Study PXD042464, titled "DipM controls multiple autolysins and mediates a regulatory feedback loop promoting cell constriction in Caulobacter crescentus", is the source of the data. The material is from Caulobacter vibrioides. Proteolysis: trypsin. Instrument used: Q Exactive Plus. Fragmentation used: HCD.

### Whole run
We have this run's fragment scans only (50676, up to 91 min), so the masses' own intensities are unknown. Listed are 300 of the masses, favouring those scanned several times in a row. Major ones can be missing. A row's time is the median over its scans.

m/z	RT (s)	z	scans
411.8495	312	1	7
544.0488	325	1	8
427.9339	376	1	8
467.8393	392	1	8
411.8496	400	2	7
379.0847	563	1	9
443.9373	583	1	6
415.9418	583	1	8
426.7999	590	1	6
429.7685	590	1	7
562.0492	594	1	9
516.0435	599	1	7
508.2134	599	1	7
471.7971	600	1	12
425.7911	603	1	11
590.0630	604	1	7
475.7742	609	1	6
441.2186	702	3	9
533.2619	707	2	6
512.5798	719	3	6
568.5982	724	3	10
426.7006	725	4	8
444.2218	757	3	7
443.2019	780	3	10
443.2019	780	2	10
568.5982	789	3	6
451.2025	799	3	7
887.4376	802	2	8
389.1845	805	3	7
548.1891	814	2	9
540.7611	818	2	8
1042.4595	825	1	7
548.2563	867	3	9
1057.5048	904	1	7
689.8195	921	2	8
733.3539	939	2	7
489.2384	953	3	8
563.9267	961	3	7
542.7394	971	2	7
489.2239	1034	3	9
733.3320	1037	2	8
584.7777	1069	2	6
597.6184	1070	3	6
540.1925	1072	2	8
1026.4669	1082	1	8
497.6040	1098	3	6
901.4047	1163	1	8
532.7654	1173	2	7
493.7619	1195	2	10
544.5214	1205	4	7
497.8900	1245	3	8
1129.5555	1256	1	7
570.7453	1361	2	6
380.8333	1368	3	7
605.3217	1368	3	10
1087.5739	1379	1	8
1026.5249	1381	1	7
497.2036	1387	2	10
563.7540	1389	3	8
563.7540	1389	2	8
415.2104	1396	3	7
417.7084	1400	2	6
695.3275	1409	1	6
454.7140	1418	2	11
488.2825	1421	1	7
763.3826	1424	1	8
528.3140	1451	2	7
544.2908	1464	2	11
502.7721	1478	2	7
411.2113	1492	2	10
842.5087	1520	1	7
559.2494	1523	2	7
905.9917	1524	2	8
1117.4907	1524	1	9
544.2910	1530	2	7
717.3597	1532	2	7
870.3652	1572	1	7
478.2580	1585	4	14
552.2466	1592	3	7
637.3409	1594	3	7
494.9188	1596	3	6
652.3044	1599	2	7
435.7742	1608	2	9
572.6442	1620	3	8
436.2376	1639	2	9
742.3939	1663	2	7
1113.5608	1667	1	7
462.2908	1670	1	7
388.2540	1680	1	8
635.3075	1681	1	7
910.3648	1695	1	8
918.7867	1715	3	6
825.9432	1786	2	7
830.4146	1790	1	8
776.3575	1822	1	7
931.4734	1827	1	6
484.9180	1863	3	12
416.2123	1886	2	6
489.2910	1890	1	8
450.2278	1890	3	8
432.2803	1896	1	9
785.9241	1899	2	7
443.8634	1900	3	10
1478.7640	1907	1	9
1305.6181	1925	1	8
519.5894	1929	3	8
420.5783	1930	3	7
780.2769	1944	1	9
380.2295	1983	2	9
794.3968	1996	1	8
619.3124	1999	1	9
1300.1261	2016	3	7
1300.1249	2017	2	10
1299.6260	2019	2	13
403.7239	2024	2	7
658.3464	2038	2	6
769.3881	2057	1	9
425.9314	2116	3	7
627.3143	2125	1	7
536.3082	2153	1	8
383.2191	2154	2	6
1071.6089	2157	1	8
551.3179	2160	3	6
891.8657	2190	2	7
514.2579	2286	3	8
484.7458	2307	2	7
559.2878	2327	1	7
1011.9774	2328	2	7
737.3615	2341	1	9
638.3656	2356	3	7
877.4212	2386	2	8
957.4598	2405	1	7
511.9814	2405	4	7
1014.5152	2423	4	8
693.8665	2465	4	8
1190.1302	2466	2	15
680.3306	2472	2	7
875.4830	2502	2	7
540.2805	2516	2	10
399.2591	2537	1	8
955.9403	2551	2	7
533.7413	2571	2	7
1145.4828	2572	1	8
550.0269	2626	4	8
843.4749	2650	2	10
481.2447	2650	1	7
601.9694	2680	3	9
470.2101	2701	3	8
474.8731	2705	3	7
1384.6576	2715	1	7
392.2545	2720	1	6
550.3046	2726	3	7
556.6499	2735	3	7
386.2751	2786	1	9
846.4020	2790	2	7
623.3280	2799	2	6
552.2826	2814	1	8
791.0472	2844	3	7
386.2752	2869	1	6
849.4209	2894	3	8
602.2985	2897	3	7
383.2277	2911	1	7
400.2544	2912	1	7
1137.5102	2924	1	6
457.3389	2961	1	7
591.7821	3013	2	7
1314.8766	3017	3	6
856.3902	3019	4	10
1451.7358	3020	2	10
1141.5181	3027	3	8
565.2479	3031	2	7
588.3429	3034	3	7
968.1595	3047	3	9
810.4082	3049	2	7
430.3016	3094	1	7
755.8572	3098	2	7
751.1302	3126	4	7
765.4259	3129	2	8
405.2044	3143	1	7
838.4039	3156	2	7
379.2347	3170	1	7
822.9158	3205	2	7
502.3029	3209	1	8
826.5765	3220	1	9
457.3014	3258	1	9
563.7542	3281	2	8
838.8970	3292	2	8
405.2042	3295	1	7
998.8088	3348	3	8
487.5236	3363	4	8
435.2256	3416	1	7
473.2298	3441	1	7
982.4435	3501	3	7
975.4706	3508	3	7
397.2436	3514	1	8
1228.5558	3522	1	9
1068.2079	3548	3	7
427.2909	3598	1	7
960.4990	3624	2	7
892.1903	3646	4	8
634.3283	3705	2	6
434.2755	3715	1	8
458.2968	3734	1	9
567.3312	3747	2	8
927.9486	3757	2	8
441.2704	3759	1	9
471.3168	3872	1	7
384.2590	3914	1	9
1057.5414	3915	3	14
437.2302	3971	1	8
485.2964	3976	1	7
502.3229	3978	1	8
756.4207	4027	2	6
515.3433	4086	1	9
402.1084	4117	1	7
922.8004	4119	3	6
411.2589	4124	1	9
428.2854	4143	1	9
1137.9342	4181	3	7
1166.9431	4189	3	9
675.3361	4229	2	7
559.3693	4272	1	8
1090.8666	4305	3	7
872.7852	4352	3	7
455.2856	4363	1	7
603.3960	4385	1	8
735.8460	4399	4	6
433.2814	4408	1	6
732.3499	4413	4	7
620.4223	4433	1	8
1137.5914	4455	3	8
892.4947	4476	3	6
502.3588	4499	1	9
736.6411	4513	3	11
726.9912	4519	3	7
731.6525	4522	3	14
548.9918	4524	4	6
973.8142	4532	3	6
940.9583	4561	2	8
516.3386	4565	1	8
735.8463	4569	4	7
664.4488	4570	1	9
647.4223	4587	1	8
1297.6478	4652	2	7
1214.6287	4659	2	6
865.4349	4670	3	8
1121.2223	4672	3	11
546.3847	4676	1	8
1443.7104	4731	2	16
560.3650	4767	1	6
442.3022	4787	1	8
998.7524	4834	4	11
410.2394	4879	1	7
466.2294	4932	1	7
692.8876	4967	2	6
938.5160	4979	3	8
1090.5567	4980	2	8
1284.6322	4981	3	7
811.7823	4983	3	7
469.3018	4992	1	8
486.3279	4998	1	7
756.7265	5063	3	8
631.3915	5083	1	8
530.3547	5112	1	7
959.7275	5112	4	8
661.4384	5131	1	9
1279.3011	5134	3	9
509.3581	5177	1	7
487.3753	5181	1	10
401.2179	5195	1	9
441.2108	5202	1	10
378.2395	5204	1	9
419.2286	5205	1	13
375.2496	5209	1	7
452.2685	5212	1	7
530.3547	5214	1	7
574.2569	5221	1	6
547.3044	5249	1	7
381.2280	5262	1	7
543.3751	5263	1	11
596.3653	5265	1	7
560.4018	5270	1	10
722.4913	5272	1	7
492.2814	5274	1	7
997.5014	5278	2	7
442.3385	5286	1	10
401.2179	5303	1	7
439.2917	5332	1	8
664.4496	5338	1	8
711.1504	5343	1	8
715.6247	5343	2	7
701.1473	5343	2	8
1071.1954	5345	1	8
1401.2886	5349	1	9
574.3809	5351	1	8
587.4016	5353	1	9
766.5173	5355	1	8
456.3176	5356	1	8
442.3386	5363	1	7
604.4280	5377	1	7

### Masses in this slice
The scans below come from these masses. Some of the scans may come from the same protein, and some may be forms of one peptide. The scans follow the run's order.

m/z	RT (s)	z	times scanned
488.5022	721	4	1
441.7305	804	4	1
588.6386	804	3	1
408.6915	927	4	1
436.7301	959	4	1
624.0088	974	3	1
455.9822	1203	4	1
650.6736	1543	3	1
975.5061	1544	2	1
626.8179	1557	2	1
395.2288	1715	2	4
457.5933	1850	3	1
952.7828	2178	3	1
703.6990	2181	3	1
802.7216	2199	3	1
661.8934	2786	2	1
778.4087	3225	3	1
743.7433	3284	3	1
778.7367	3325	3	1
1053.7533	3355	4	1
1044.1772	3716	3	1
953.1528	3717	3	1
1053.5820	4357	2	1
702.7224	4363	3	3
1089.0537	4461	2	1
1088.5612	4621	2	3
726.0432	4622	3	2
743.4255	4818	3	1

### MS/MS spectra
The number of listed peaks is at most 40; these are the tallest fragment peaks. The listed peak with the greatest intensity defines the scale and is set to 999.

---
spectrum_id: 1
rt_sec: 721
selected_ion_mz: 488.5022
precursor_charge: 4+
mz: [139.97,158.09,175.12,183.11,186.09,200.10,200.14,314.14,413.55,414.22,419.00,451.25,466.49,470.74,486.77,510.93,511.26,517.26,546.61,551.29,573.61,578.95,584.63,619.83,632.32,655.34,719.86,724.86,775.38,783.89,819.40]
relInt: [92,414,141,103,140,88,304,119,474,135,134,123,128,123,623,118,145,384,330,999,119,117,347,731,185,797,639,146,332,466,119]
Assigned peaks: 175.12 [y1]; 632.32 [y6]; 451.25 [y8^2+]; 486.77 [y9^2+]; 551.29 [y10^2+]; 619.83 [y11^2+]; 413.55 [y11^3+]; 655.34 [y12^2+]; 719.86 [y13^2+]; 783.89 [y14^2+]; 546.61 [y15^3+]; 584.63 [y16^3+]; 470.74 [y17^4+]; 200.14 [b2]; 158.09 [y1-17]; 517.26 [y5-18]; 775.38 [y14-17^2+]; 183.11 [b2-17]; 186.09 [NA internal]; 200.10 [AQ internal]; 314.14 [NAQ internal]
Suggested sequence: AKNAQEAHEAIRPTAMGR (almost certain)
From: DNA topoisomerase 1 (topA, A0A0H3CA12)

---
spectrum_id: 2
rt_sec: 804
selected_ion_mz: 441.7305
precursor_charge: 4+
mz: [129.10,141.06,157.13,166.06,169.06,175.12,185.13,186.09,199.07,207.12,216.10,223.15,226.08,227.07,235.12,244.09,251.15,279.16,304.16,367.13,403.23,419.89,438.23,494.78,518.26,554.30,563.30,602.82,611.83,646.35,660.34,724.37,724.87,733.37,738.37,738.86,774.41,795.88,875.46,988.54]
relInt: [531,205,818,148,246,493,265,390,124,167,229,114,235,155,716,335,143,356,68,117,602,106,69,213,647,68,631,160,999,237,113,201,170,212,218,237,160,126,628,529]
Assigned peaks: 175.12 [y1]; 304.16 [y2]; 403.23 [y3]; 518.26 [y4]; 646.35 [y5]; 774.41 [y6]; 875.46 [y7]; 438.23 [y7^2+]; 988.54 [y8]; 494.78 [y8^2+]; 563.30 [y9^2+]; 611.83 [y10^2+]; 733.37 [y12^2+]; 185.13 [b2]; 554.30 [y9-18^2+]; 602.82 [y10-18^2+]; 660.34 [y11-17^2+]; 724.37 [y12-18^2+]; 724.87 [y12-17^2+]; 157.13 [a2]; 186.09 [AN internal]; 207.12 [PH-28 internal]; 216.10 [NE-28 internal]; 223.15 [HL-28 internal]; 226.08 [NE-18 internal]; 235.12 [PH internal]; 244.09 [NE internal]; 251.15 [HL internal]
Suggested sequence: LANENPHLTQKDVER (almost certain)
From: Integration host factor subunit beta (ihfB, B8H6A5)

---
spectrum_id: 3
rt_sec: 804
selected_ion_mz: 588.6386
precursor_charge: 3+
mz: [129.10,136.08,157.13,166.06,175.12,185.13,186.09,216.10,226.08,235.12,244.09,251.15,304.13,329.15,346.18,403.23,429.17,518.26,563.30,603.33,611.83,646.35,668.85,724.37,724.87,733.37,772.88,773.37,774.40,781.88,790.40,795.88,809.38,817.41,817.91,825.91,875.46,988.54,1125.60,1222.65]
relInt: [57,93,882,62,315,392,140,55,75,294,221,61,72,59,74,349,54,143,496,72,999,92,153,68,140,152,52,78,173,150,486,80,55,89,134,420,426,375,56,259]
Same neutral mass as scan 2, at another charge and at about the same time. The peaks in common include scan 2's y4, y5, y6, y7, y8, y9^2+, y10^2+ and y12^2+.
Assigned peaks: 175.12 [y1]; 403.23 [y3]; 518.26 [y4]; 646.35 [y5]; 774.40 [y6]; 875.46 [y7]; 988.54 [y8]; 1125.60 [y9]; 563.30 [y9^2+]; 1222.65 [y10]; 611.83 [y10^2+]; 668.85 [y11^2+]; 733.37 [y12^2+]; 790.40 [y13^2+]; 825.91 [y14^2+]; 185.13 [b2]; 724.37 [y12-18^2+]; 724.87 [y12-17^2+]; 781.88 [y13-17^2+]; 817.41 [y14-17^2+]; 157.13 [a2]; 186.09 [AN internal]; 216.10 [NE-28 internal]; 226.08 [NE-18 internal]; 235.12 [PH internal]; 244.09 [NE internal]; 251.15 [HL internal]; 429.17 [ANEN internal]; 817.91 [y14-17^2+ iso1]
Suggested sequence: LANENPHLTQKDVER (almost certain)
From: Integration host factor subunit beta (ihfB, B8H6A5)

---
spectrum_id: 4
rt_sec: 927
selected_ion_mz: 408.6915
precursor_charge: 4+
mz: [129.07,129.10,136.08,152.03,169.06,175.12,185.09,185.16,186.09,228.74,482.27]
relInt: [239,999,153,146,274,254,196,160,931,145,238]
Assigned peaks: 175.12 [y1]; 186.09 [b2]; 169.06 [b2-17]
Suggested sequence: GQAEQQMDAQAADLR (about even)
From: DUF2125 domain-containing protein (CCNA_02304, A0A0H3CBR5), if the peptide is right

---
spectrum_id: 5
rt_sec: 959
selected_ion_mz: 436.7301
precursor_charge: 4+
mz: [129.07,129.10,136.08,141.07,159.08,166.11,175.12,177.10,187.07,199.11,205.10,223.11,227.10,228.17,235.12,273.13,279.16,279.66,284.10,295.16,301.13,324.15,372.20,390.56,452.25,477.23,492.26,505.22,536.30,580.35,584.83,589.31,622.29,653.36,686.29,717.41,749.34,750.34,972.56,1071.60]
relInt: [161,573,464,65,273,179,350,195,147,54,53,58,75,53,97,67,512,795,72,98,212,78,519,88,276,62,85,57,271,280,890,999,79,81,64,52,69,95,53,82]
Assigned peaks: 175.12 [y1]; 492.26 [y4]; 589.31 [y5]; 295.16 [y5^2+]; 717.41 [y6]; 1071.60 [y9]; 536.30 [y9^2+]; 584.83 [y10^2+]; 653.36 [y11^2+]; 129.07 [b2]; 177.10 [GF-28 internal]; 199.11 [PE-28 internal]; 205.10 [GF internal]; 227.10 [PE internal]; 235.12 [HP internal]; 273.13 [YH-28 internal]; 301.13 [YH internal]; 452.25 [PPEK internal]; 505.22 [GFYH internal]; 580.35 [PPEKK internal]; 136.08 [immonium Y]
Suggested sequence: AGFYHPPEKKPSMVR (almost certain)
From: LasT-family rRNA methylase (CCNA_02605, A0A0H3CB27)

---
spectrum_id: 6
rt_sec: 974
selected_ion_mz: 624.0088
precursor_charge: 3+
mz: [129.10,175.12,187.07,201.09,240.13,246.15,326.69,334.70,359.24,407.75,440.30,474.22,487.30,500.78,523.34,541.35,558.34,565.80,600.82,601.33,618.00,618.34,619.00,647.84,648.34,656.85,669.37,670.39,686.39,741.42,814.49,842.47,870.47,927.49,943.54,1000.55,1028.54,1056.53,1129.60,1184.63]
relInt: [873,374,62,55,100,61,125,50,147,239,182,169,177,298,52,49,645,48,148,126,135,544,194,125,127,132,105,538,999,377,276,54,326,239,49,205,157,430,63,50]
Assigned peaks: 175.12 [y1]; 246.15 [y2]; 359.24 [y3]; 487.30 [y4]; 558.34 [y5]; 686.39 [y6]; 814.49 [y7]; 407.75 [y7^2+]; 943.54 [y8]; 1000.55 [y9]; 500.78 [y9^2+]; 1129.60 [y10]; 600.82 [y11^2+]; 440.30 [b4]; 541.35 [b5]; 670.39 [b6]; 741.42 [b7]; 870.47 [b8]; 927.49 [b9]; 1056.53 [b10]; 1184.63 [b11]; 656.85 [b12^2+]; 669.37 [y6-17]; 523.34 [b5-18]; 326.69 [b6-18^2+]; 647.84 [b12-18^2+]; 842.47 [a8]; 1028.54 [a10]; 618.00 [parent-18^3+]; 618.34 [parent-17^3+]; 187.07 [EG internal]; 201.09 [EA internal]; 648.34 [b12-18^2+ iso1]
Suggested sequence: RAVITEAEGEKQAQIAR (almost certain)
From: Protein QmcA (CCNA_03485, A0A0H3CDE5)

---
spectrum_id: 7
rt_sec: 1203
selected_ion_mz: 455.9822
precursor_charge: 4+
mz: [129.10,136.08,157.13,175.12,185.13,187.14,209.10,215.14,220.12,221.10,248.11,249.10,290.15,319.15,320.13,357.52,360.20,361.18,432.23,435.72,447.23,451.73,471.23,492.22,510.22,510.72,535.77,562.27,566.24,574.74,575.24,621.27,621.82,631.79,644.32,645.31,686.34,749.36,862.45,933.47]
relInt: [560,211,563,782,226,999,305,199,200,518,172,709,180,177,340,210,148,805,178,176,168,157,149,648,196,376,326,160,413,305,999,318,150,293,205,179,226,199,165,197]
Assigned peaks: 175.12 [y1]; 290.15 [y2]; 361.18 [y3]; 492.22 [y4]; 621.27 [y5]; 749.36 [y6]; 862.45 [y7]; 535.77 [y9^2+]; 357.52 [y9^3+]; 621.82 [y11^2+]; 686.34 [y12^2+]; 248.11 [b2-18]; 249.10 [b2-17]; 319.15 [b3-18]; 320.13 [b3-17]; 432.23 [b4-18]; 435.72 [b8-18^2+]; 471.23 [b9-18^2+]; 451.73 [parent-17^4+]; 157.13 [AL-28 internal]; 185.13 [AL internal]; 209.10 [HA internal]
Suggested sequence: QHALETAHALKEMADR (almost certain)
From: 2-dehydro-3-deoxyphosphooctonate aldolase (kdsA, B8H5A9)

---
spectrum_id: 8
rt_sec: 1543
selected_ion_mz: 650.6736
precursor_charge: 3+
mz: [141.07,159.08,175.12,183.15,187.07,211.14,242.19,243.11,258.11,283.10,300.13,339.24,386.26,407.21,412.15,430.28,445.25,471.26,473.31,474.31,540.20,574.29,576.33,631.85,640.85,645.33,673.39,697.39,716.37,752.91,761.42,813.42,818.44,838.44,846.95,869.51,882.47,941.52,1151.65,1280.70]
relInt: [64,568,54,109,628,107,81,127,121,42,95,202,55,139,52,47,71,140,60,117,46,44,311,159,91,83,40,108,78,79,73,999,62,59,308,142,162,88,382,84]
Assigned peaks: 175.12 [y1]; 445.25 [y4]; 574.29 [y5]; 645.33 [y6]; 716.37 [y7]; 813.42 [y8]; 407.21 [y8^2+]; 941.52 [y9]; 471.26 [y9^2+]; 1151.65 [y11]; 576.33 [y11^2+]; 1280.70 [y12]; 640.85 [y12^2+]; 697.39 [y13^2+]; 761.42 [y14^2+]; 818.44 [y15^2+]; 846.95 [y16^2+]; 882.47 [y17^2+]; 187.07 [b2]; 258.11 [b3]; 631.85 [y12-18^2+]; 752.91 [y14-17^2+]; 838.44 [y16-17^2+]; 412.15 [b5-17]; 540.20 [b6-17]; 159.08 [a2]; 183.15 [PL-28 internal]; 211.14 [PL internal]; 242.19 [LK internal]; 243.11 [NQ internal]; 300.13 [GNQ internal]; 339.24 [PLK internal]
Suggested sequence: DAAGNQLEPLKPAAEQAAR (almost certain)
From: Uncharacterized protein (CCNA_00909, A0A0H3C5W3)

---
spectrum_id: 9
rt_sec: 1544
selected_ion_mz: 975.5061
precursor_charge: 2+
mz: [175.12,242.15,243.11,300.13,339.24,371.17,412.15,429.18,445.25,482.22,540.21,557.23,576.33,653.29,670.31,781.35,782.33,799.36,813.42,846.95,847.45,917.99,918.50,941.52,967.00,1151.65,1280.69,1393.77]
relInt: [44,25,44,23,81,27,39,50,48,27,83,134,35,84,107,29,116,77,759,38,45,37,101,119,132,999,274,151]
The same neutral mass as scan 8, at another charge and at about the same time. The peaks in common include that scan's y1, y4, y8, y9, y11, y11^2+, y12 and y16^2+.
Assigned peaks: 175.12 [y1]; 445.25 [y4]; 813.42 [y8]; 941.52 [y9]; 1151.65 [y11]; 576.33 [y11^2+]; 1280.69 [y12]; 1393.77 [y13]; 846.95 [y16^2+]; 917.99 [y18^2+]; 429.18 [b5]; 557.23 [b6]; 670.31 [b7]; 799.36 [b8]; 412.15 [b5-17]; 540.21 [b6-17]; 653.29 [b7-17]; 781.35 [b8-18]; 782.33 [b8-17]; 967.00 [parent-17^2+]; 242.15 [QL internal]; 243.11 [NQ internal]; 300.13 [GNQ internal]; 339.24 [PLK internal]; 371.17 [AGNQ internal]; 847.45 [y16^2+ iso1]
Suggested sequence: DAAGNQLEPLKPAAEQAAR (almost certain)
From: Uncharacterized protein (CCNA_00909, A0A0H3C5W3)

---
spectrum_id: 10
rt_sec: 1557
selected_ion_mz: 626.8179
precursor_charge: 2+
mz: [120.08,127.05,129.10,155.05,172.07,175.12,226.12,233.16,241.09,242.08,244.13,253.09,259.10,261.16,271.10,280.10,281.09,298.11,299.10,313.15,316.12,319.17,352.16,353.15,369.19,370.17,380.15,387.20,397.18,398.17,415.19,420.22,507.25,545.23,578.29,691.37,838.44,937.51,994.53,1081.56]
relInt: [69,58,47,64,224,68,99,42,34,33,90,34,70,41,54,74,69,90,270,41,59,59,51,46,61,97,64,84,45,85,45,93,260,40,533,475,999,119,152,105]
Assigned peaks: 175.12 [y1]; 319.17 [y3]; 420.22 [y4]; 507.25 [y5]; 578.29 [y6]; 691.37 [y7]; 838.44 [y8]; 937.51 [y9]; 994.53 [y10]; 1081.56 [y11]; 172.07 [b2]; 259.10 [b3]; 316.12 [b4]; 415.19 [b5]; 155.05 [b2-17]; 241.09 [b3-18]; 242.08 [b3-17]; 298.11 [b4-18]; 299.10 [b4-17]; 397.18 [b5-18]; 398.17 [b5-17]; 545.23 [b6-17]; 387.20 [a5]; 226.12 [SGV-18 internal]; 233.16 [FL-28 internal]; 244.13 [SGV internal]; 261.16 [FL internal]; 120.08 [immonium F]
Suggested sequence: GNSGVFLASTGSR (almost certain)
From: Endo-1,3-1,4-beta glucanase-related protein (CCNA_01698, A0A0H3C8R4)

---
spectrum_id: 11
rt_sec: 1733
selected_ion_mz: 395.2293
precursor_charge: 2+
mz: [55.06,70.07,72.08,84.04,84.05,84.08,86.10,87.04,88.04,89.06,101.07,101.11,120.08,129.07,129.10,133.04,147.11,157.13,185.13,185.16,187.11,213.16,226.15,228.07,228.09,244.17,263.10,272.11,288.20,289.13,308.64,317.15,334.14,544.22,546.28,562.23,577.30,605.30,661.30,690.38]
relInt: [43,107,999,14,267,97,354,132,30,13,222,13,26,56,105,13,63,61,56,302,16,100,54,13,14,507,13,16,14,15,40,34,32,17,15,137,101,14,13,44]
Assigned peaks: 147.11 [y1]; 244.17 [y2]; 577.30 [y5]; 690.38 [y6]; 213.16 [b2]; 129.10 [y1-18]; 226.15 [y2-18]; 185.16 [a2]; 157.13 [LA-28 internal]; 185.13 [LA internal]; 263.10 [FD internal]; 334.14 [AFD internal]; 70.07 [immonium P]; 72.08 [immonium V]; 84.08 [immonium K-17]; 86.10 [immonium L/I]; 88.04 [immonium D]; 101.11 [immonium K]; 120.08 [immonium F]
Suggested sequence: VLAFDPK (almost certain)
From: Uncharacterized protein (CCNA_00909, A0A0H3C5W3)

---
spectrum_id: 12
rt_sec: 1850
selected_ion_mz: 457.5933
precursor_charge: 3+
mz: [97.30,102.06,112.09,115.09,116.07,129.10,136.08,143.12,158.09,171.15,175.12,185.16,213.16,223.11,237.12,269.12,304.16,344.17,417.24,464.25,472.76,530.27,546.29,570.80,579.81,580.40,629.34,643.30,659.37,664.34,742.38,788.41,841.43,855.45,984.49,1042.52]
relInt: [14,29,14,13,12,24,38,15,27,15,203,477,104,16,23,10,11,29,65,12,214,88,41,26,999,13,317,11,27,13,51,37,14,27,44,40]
Assigned peaks: 175.12 [y1]; 304.16 [y2]; 417.24 [y3]; 546.29 [y4]; 659.37 [y5]; 788.41 [y6]; 472.76 [y7^2+]; 530.27 [y8^2+]; 579.81 [y9^2+]; 629.34 [y10^2+]; 213.16 [b2]; 158.09 [y1-17]; 464.25 [y7-17^2+]; 1042.52 [y8-17]; 570.80 [y9-18^2+]; 185.16 [a2]; 102.06 [immonium E]; 112.09 [immonium R-17]
Suggested sequence: LVVDRELEIER (almost certain)
From: DNA topoisomerase 1 (topA, A0A0H3CA12)

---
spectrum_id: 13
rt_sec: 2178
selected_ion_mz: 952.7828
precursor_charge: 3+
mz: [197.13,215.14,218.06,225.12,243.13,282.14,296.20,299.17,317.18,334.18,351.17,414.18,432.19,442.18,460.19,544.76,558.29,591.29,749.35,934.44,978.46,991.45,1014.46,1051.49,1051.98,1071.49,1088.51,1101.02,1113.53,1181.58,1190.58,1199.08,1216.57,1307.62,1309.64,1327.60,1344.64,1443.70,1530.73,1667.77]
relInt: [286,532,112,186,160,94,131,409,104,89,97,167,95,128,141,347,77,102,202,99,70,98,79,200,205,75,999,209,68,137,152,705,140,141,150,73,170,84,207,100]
Assigned peaks: 591.29 [y6]; 749.35 [y8]; 934.44 [y10]; 991.45 [y11]; 544.76 [y12^2+]; 1216.57 [y13]; 1344.64 [y14]; 1443.70 [y15]; 1530.73 [y16]; 1667.77 [y17]; 1051.49 [y21^2+]; 1101.02 [y22^2+]; 1199.08 [y24^2+]; 1307.62 [y26^2+]; 243.13 [b2]; 460.19 [b4]; 1088.51 [b10]; 1071.49 [y12-17]; 1327.60 [y14-17]; 1190.58 [y24-17^2+]; 225.12 [b2-18]; 282.14 [b3-18]; 442.18 [b4-18]; 215.14 [a2]; 432.19 [a4]; 197.13 [PV internal]; 218.06 [GC[+57.0215] internal]; 296.20 [PVV internal]; 414.18 [GC[+57.0215]PV internal]; 558.29 [PVVFD internal]
Suggested sequence: EIGC[+57.0215]PVVFDATHSVQQPGGQGTSSGGQR (almost certain)
From: 2-dehydro-3-deoxyphosphooctonate aldolase (kdsA, B8H5A9)

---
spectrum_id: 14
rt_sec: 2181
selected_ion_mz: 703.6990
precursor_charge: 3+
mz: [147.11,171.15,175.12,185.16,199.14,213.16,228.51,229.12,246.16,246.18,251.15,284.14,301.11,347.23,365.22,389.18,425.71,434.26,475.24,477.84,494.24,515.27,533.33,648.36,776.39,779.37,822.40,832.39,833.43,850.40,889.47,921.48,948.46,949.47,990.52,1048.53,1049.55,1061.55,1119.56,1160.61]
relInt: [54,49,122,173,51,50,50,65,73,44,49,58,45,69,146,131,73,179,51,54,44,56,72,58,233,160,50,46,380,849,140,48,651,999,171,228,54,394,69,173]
Assigned peaks: 147.11 [y1]; 246.18 [y2]; 347.23 [y3]; 434.26 [y4]; 533.33 [y5]; 648.36 [y6]; 833.43 [y8]; 948.46 [y9]; 1061.55 [y10]; 1160.61 [y11]; 251.15 [b2]; 779.37 [b7]; 850.40 [b8]; 425.71 [b8^2+]; 949.47 [b9]; 475.24 [b9^2+]; 1048.53 [b10]; 832.39 [b8-18]; 921.48 [a9]; 171.15 [VV-28 internal]; 185.16 [VI-28 internal]; 199.14 [VV internal]; 213.16 [VI internal]; 229.12 [DL internal]; 301.11 [QDG internal]; 494.24 [HDLQ internal]
Suggested sequence: LHDLQDGAVVIDGQDVSTVK (almost certain)
From: Multidrug resistance ABC transporter, ATP-binding and permease components (CCNA_03533, A0A0H3CF72)

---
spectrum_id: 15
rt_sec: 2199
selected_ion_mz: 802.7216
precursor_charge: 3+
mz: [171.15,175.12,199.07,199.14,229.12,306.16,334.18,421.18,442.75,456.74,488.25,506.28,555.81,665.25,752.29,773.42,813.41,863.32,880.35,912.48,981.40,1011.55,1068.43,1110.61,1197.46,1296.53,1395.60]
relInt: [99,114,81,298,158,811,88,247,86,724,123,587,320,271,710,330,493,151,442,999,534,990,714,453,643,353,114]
Assigned peaks: 175.12 [y1]; 306.16 [y2]; 421.18 [y3]; 665.25 [y5]; 752.29 [y6]; 880.35 [y7]; 981.40 [y8]; 1068.43 [y9]; 1197.46 [y10]; 1296.53 [y11]; 1395.60 [y12]; 488.25 [b5]; 813.41 [b8]; 912.48 [b9]; 456.74 [b9^2+]; 1011.55 [b10]; 506.28 [b10^2+]; 1110.61 [b11]; 555.81 [b11^2+]; 863.32 [y7-17]; 171.15 [VV-28 internal]; 199.14 [VV internal]; 229.12 [EV internal]
Suggested sequence: ASSNKPEVVVVVESTQSEDDMR (almost certain)
From: Phosphomannomutase/phosphoglucomutase (CCNA_02347, A0A0H3CAF5)

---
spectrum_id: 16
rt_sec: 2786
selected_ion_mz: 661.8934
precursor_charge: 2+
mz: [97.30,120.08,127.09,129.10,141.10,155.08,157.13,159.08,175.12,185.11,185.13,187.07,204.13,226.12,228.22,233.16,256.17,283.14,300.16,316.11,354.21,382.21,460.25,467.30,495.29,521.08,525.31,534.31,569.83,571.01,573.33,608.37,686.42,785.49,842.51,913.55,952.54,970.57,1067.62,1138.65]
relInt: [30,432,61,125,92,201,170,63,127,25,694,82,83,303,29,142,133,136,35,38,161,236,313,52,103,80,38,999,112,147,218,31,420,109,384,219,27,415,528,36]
Assigned peaks: 175.12 [y1]; 460.25 [y4]; 573.33 [y5]; 686.42 [y6]; 785.49 [y7]; 842.51 [y8]; 913.55 [y9]; 970.57 [y10]; 1067.62 [y11]; 534.31 [y11^2+]; 569.83 [y12^2+]; 185.13 [b2]; 256.17 [b3]; 525.31 [y11-18^2+]; 157.13 [a2]; 127.09 [PG-28 internal]; 155.08 [PG internal]; 226.12 [APG internal]; 283.14 [PGAG internal]; 382.21 [PGAGV internal]; 495.29 [PGAGVL internal]
Suggested sequence: LAAPGAGVLIGVER (almost certain)
From: Uncharacterized protein (CCNA_00909, A0A0H3C5W3)

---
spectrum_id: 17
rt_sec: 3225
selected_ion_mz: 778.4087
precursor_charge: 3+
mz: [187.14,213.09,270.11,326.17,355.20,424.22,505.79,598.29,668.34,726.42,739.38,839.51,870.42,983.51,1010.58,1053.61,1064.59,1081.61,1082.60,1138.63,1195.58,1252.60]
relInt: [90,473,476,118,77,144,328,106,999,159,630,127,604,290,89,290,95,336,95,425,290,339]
Assigned peaks: 424.22 [y4]; 668.34 [y6]; 739.38 [y7]; 870.42 [y8]; 983.51 [y9]; 1195.58 [y11]; 598.29 [y11^2+]; 1252.60 [y12]; 726.42 [b7]; 839.51 [b8]; 1010.58 [b10]; 505.79 [b10^2+]; 1081.61 [b11]; 1138.63 [b12]; 355.20 [b7-17^2+]; 1064.59 [b11-17]; 1053.61 [a11]; 213.09 [PD internal]; 270.11 [GPD internal]; 326.17 [PDL internal]
Suggested sequence: LRAGQVTLNGAGPDLMAPFGGYK (highly likely)
From: Aldehyde dehydrogenase (CCNA_00424, A0A0H3C6U9)

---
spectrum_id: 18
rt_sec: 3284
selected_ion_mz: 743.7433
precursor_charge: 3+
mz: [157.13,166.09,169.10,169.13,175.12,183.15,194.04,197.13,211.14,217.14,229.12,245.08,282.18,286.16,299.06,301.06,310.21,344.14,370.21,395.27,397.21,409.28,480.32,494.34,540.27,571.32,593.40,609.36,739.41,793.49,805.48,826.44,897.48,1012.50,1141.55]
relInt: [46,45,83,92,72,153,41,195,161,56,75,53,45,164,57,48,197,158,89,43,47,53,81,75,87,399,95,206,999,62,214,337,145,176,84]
Assigned peaks: 175.12 [y1]; 571.32 [y5]; 286.16 [y5^2+]; 739.41 [y7]; 370.21 [y7^2+]; 826.44 [y8]; 897.48 [y9]; 1012.50 [y10]; 1141.55 [y11]; 282.18 [b3]; 395.27 [b4]; 494.34 [b5]; 593.40 [b6]; 793.49 [b8]; 157.13 [a2]; 169.10 [AP internal]; 169.13 [PV-28 internal]; 183.15 [PI-28 internal]; 197.13 [PV internal]; 211.14 [PI internal]; 229.12 [VE internal]; 245.08 [ED internal]; 310.21 [PIV internal]; 344.14 [VED internal]; 397.21 [VAEP internal]; 409.28 [PIVV internal]; 480.32 [PIVVA internal]; 540.27 [PVVED internal]; 609.36 [PIVVAE internal]
Suggested sequence: LAPIVVAEPVVEDASPAPVAER (almost certain)
From: histidine kinase (cckA, A0A0H3C8Q4)

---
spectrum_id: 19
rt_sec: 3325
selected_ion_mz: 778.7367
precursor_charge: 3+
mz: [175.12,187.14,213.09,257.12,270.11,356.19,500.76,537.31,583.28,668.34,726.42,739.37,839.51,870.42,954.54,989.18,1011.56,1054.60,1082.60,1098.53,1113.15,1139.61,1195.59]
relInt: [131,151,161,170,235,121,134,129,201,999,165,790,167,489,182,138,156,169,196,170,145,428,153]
Compared with scan 17, the neutral mass is about 0.98 Da heavier. Recurring here: that scan's b7, b8, y6, y7, y8 and y11. Moved by the same mass: scan 17's b10 to 1011.56, b11 to 1082.60, b12 to 1139.61.
Assigned peaks: 668.34 [y6]; 739.37 [y7]; 870.42 [y8]; 1098.53 [y10]; 1195.59 [y11]; 726.42 [b7]; 839.51 [b8]; 954.54 [b9]; 1011.56 [b10]; 1082.60 [b11]; 1139.61 [b12]; 1054.60 [a11]; 213.09 [PD internal]; 257.12 [AGQ internal]; 270.11 [GPD internal]; 356.19 [AGQV internal]
Suggested sequence: LRAGQVTLN[+0.9840]GAGPDLMAPFGGYK (highly likely)
From: Aldehyde dehydrogenase (CCNA_00424, A0A0H3C6U9)

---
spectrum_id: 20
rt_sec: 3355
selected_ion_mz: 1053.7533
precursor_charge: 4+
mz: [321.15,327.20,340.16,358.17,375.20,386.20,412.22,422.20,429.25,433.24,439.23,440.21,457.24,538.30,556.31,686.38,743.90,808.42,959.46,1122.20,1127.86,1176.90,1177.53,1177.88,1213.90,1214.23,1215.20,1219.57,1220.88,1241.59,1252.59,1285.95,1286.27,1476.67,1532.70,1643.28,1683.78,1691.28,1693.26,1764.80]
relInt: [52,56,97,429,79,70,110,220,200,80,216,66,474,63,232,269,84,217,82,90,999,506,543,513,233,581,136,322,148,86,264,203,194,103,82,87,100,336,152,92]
Assigned peaks: 433.24 [y5]; 686.38 [y14^2+]; 743.90 [y15^2+]; 808.42 [y16^2+]; 1532.70 [y29^2+]; 1691.28 [y32^2+]; 1127.86 [y32^3+]; 1764.80 [y33^2+]; 1176.90 [y33^3+]; 1219.57 [y34^3+]; 1252.59 [y35^3+]; 358.17 [b4]; 457.24 [b5]; 556.31 [b6]; 1241.59 [b23^2+]; 340.16 [b4-18]; 439.23 [b5-18]; 440.21 [b5-17]; 538.30 [b6-18]; 429.25 [a5]; 327.20 [QVV internal]; 375.20 [VQF internal]; 386.20 [TGQV internal]
Suggested sequence: ATGQVVQFPGYLAVYEEGRDDEGDEDSARLPAITEGASAK (highly likely)
From: DNA topoisomerase 1 (topA, A0A0H3CA12)

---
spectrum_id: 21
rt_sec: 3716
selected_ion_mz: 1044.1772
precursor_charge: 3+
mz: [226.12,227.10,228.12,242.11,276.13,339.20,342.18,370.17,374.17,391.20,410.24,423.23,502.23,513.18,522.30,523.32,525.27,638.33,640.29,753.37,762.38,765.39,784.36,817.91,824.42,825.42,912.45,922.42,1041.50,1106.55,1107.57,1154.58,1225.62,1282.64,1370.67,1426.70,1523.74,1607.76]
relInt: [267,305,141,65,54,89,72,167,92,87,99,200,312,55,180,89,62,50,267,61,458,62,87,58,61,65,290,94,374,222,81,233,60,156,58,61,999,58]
Assigned peaks: 423.23 [y3]; 522.30 [y4]; 765.39 [y6]; 912.45 [y7]; 1041.50 [y8]; 1154.58 [y9]; 1225.62 [y10]; 1282.64 [y11]; 1426.70 [y13]; 1523.74 [y14]; 762.38 [y14^2+]; 410.24 [b4]; 523.32 [b5]; 824.42 [b8]; 1106.55 [b11]; 1607.76 [b15]; 753.37 [y14-18^2+]; 226.12 [PQ internal]; 227.10 [PE internal]; 242.11 [PGS internal]; 276.13 [FQ internal]; 339.20 [PQI internal]; 370.17 [QPGS internal]; 374.17 [PEF internal]; 525.27 [PQIAD internal]; 640.29 [PQIADD internal]; 825.42 [b8 iso1]
Suggested sequence: LAPQIADDPNAPEFQPGSGAIEFQDVTFR (almost certain)
From: Multidrug resistance ABC transporter, ATP-binding and permease components (CCNA_03533, A0A0H3CF72)

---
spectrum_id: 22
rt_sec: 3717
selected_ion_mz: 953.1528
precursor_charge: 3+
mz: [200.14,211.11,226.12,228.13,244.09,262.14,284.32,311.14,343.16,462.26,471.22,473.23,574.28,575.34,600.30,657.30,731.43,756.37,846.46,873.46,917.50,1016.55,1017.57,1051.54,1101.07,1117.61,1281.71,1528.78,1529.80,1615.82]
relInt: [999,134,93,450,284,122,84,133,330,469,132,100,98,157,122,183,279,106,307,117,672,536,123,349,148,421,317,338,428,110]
Assigned peaks: 262.14 [y2]; 462.26 [y4]; 575.34 [y5]; 731.43 [y7]; 846.46 [y8]; 917.50 [y9]; 1016.55 [y10]; 1117.61 [y11]; 1528.78 [y15]; 1615.82 [y16]; 1051.54 [y21^2+]; 1101.07 [y22^2+]; 228.13 [b2]; 343.16 [b3]; 471.22 [b4]; 657.30 [b5]; 756.37 [b6]; 211.11 [b2-17]; 200.14 [a2]; 226.12 [PAG internal]; 244.09 [DQ internal]; 1529.80 [y15 iso1]
Suggested sequence: NLDQWVTAADKSPAGWTVADGVITVDK (almost certain)
From: Endo-1,3-1,4-beta glucanase-related protein (CCNA_01698, A0A0H3C8R4)

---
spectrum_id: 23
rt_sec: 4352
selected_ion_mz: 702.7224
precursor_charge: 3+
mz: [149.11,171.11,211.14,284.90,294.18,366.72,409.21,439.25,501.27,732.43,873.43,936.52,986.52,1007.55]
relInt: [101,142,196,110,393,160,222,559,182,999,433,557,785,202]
Assigned peaks: 294.18 [y2]; 409.21 [y3]; 732.43 [y6]; 366.72 [y6^2+]; 936.52 [y8]; 1007.55 [y9]; 171.11 [b2]; 873.43 [b9]; 986.52 [b10]; 211.14 [PL internal]; 439.25 [PLID internal]
Suggested sequence: GLESVKDSGLLAGFPLIDFK (highly likely)
From: Elongation factor G (fusA, B8H414)

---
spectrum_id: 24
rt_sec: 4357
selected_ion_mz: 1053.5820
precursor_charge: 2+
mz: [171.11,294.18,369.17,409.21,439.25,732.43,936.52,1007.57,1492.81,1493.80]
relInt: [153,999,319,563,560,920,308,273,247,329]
The same neutral mass as scan 23, in a different charge state and at about the same time. Recurring here: scan 23's b2, y2, y3, y6, y8 and y9.
Assigned peaks: 294.18 [y2]; 409.21 [y3]; 732.43 [y6]; 936.52 [y8]; 1007.57 [y9]; 1492.81 [y14]; 171.11 [b2]; 369.17 [b4-18]; 439.25 [PLID internal]; 1493.80 [y14 iso1]
Suggested sequence: GLESVKDSGLLAGFPLIDFK (highly likely)
From: Elongation factor G (fusA, B8H414)

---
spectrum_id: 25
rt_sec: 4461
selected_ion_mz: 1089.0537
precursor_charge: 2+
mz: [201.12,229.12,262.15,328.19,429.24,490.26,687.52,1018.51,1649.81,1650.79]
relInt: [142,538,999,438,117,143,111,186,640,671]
Assigned peaks: 262.15 [y2]; 490.26 [y4]; 1018.51 [y10]; 1649.81 [y15]; 229.12 [b2]; 328.19 [b3]; 201.12 [a2]; 429.24 [EVVT internal]
Suggested sequence: VEVVTPEEYLGSVIGDLN[+0.9840]SR (highly likely)
From: Elongation factor G (fusA, B8H414)

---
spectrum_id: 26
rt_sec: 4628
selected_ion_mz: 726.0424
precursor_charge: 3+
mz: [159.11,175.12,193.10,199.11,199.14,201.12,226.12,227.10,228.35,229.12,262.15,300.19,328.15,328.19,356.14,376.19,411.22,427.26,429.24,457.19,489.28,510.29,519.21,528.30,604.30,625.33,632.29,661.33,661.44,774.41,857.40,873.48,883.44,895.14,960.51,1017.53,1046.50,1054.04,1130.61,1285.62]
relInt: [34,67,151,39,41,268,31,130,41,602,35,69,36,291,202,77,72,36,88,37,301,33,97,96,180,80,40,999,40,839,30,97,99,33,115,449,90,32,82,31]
Relative to scan 25, this peptide measures about 0.99 Da lighter. Shared peaks include scan 25's b2, b3 and y2. Moved by the same mass: scan 25's y4 to 489.28, y10 to 1017.53.
Assigned peaks: 175.12 [y1]; 262.15 [y2]; 376.19 [y3]; 489.28 [y4]; 604.30 [y5]; 661.33 [y6]; 774.41 [y7]; 873.48 [y8]; 960.51 [y9]; 1017.53 [y10]; 1130.61 [y11]; 229.12 [b2]; 328.19 [b3]; 427.26 [b4]; 528.30 [b5]; 883.44 [b8]; 1046.50 [b9]; 510.29 [b5-18]; 201.12 [a2]; 300.19 [a3]; 199.11 [TP internal]; 199.14 [VV internal]; 227.10 [PE internal]; 328.15 [TPE internal]; 356.14 [PEE internal]; 429.24 [EVVT internal]; 457.19 [TPEE internal]; 519.21 [PEEY internal]; 632.29 [PEEYL internal]
Suggested sequence: VEVVTPEEYLGSVIGDLNSR (almost certain)
From: Elongation factor G (fusA, B8H414)

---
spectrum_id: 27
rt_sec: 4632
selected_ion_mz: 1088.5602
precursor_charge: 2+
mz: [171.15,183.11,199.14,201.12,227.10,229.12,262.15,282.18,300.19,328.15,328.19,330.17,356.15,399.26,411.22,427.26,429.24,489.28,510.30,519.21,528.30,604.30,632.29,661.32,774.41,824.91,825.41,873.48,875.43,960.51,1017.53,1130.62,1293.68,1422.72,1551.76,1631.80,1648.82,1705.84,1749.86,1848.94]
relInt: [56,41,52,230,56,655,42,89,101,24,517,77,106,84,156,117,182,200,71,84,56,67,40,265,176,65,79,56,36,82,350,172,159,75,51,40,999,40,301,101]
The same neutral mass as scan 26, in a different charge state and at about the same time. Shared peaks include that scan's y4, y5, y6, y7, y8, y9, y10 and y11.
Assigned peaks: 262.15 [y2]; 489.28 [y4]; 604.30 [y5]; 661.32 [y6]; 774.41 [y7]; 873.48 [y8]; 960.51 [y9]; 1017.53 [y10]; 1130.62 [y11]; 1293.68 [y12]; 1422.72 [y13]; 1551.76 [y14]; 1648.82 [y15]; 824.91 [y15^2+]; 1749.86 [y16]; 875.43 [y16^2+]; 1848.94 [y17]; 229.12 [b2]; 328.19 [b3]; 427.26 [b4]; 528.30 [b5]; 1631.80 [y15-17]; 510.30 [b5-18]; 201.12 [a2]; 300.19 [a3]; 399.26 [a4]; 171.15 [VV-28 internal]; 199.14 [VV internal]; 227.10 [PE internal]; 328.15 [TPE internal]; 356.15 [PEE internal]; 429.24 [EVVT internal]; 519.21 [PEEY internal]; 632.29 [PEEYL internal]; 825.41 [y15^2+ iso1]
Suggested sequence: VEVVTPEEYLGSVIGDLNSR (almost certain)
From: Elongation factor G (fusA, B8H414)

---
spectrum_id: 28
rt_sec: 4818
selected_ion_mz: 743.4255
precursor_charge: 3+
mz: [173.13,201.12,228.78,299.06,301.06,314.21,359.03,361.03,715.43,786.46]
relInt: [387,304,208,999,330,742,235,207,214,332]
Assigned peaks: 715.43 [y7]; 786.46 [y8]; 201.12 [b2]; 314.21 [b3]; 173.13 [a2]
Suggested sequence: TVIVPADFAGLTGTVAGVGELIK (about even)
From: Protein QmcA (CCNA_03485, A0A0H3CDE5), if the peptide is right

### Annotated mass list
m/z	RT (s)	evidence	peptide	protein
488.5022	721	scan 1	AKNAQEAHEAIRPTAMGR	topA
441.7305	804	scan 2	LANENPHLTQKDVER	ihfB
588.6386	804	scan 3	LANENPHLTQKDVER	ihfB
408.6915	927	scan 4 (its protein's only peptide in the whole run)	GQAEQQMDAQAADLR (uncertain)	DUF2125 domain-containing protein (A0A0H3CBR5), if the peptide is right (rests on one peptide)
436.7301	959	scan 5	AGFYHPPEKKPSMVR	LasT-family rRNA methylase (A0A0H3CB27)
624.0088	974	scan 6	RAVITEAEGEKQAQIAR	Protein QmcA (A0A0H3CDE5)
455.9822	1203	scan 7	QHALETAHALKEMADR	kdsA
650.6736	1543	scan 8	DAAGNQLEPLKPAAEQAAR	Uncharacterized protein (A0A0H3C5W3)
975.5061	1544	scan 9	DAAGNQLEPLKPAAEQAAR	Uncharacterized protein (A0A0H3C5W3)
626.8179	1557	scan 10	GNSGVFLASTGSR	Endo-1,3-1,4-beta glucanase-related protein (A0A0H3C8R4)
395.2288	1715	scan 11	VLAFDPK	Uncharacterized protein (A0A0H3C5W3)
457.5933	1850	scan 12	LVVDRELEIER	topA
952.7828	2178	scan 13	EIGC[+57.0215]PVVFDATHSVQQPGGQGTSSGGQR	kdsA
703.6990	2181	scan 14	LHDLQDGAVVIDGQDVSTVK	Multidrug resistance ABC transporter, ATP-binding and permease components (A0A0H3CF72)
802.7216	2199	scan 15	ASSNKPEVVVVVESTQSEDDMR	Phosphomannomutase/phosphoglucomutase (A0A0H3CAF5)
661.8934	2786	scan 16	LAAPGAGVLIGVER	Uncharacterized protein (A0A0H3C5W3)
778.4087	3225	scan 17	LRAGQVTLNGAGPDLMAPFGGYK	Aldehyde dehydrogenase (A0A0H3C6U9)
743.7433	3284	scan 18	LAPIVVAEPVVEDASPAPVAER	cckA
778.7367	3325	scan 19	LRAGQVTLN[+0.9840]GAGPDLMAPFGGYK	Aldehyde dehydrogenase (A0A0H3C6U9)
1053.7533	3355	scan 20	ATGQVVQFPGYLAVYEEGRDDEGDEDSARLPAITEGASAK	topA
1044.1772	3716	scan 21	LAPQIADDPNAPEFQPGSGAIEFQDVTFR	Multidrug resistance ABC transporter, ATP-binding and permease components (A0A0H3CF72)
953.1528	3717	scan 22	NLDQWVTAADKSPAGWTVADGVITVDK	Endo-1,3-1,4-beta glucanase-related protein (A0A0H3C8R4)
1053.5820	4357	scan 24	GLESVKDSGLLAGFPLIDFK	fusA
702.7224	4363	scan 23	GLESVKDSGLLAGFPLIDFK	fusA
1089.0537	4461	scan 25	VEVVTPEEYLGSVIGDLN[+0.9840]SR	fusA
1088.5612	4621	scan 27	VEVVTPEEYLGSVIGDLNSR	fusA
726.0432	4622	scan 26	VEVVTPEEYLGSVIGDLNSR	fusA
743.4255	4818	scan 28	TVIVPADFAGLTGTVAGVGELIK (uncertain)	Protein QmcA (A0A0H3CDE5), if the peptide is right

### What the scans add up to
- Scans 1, 12 and 20: 3 peptides of DNA topoisomerase 1 (topA, A0A0H3CA12). These scans cover residues 176-186, 342-359 and 409-448 of its 899 residues.
- Scans 7 and 13: 2 peptides of 2-dehydro-3-deoxyphosphooctonate aldolase (kdsA, B8H5A9). These scans cover residues 44-59 and 201-228 of its 287 residues.
- Scans 8, 9, 11 and 16: 3 peptides of Uncharacterized protein (CCNA_00909, A0A0H3C5W3). These scans cover residues 12-30, 82-95 and 220-226 of its 245 residues.
- Scans 10 and 22: 2 peptides of Endo-1,3-1,4-beta glucanase-related protein (CCNA_01698, A0A0H3C8R4). These scans cover residues 63-89 and 123-135 of its 261 residues.
- Scans 14 and 21: 2 peptides of Multidrug resistance ABC transporter, ATP-binding and permease components (CCNA_03533, A0A0H3CF72). These scans cover residues 337-365 and 407-426 of its 597 residues.
- Scans 23, 24, 25, 26 and 27: 2 peptides of Elongation factor G (fusA, B8H414). These scans cover residues 545-564 and 608-627 of its 692 residues.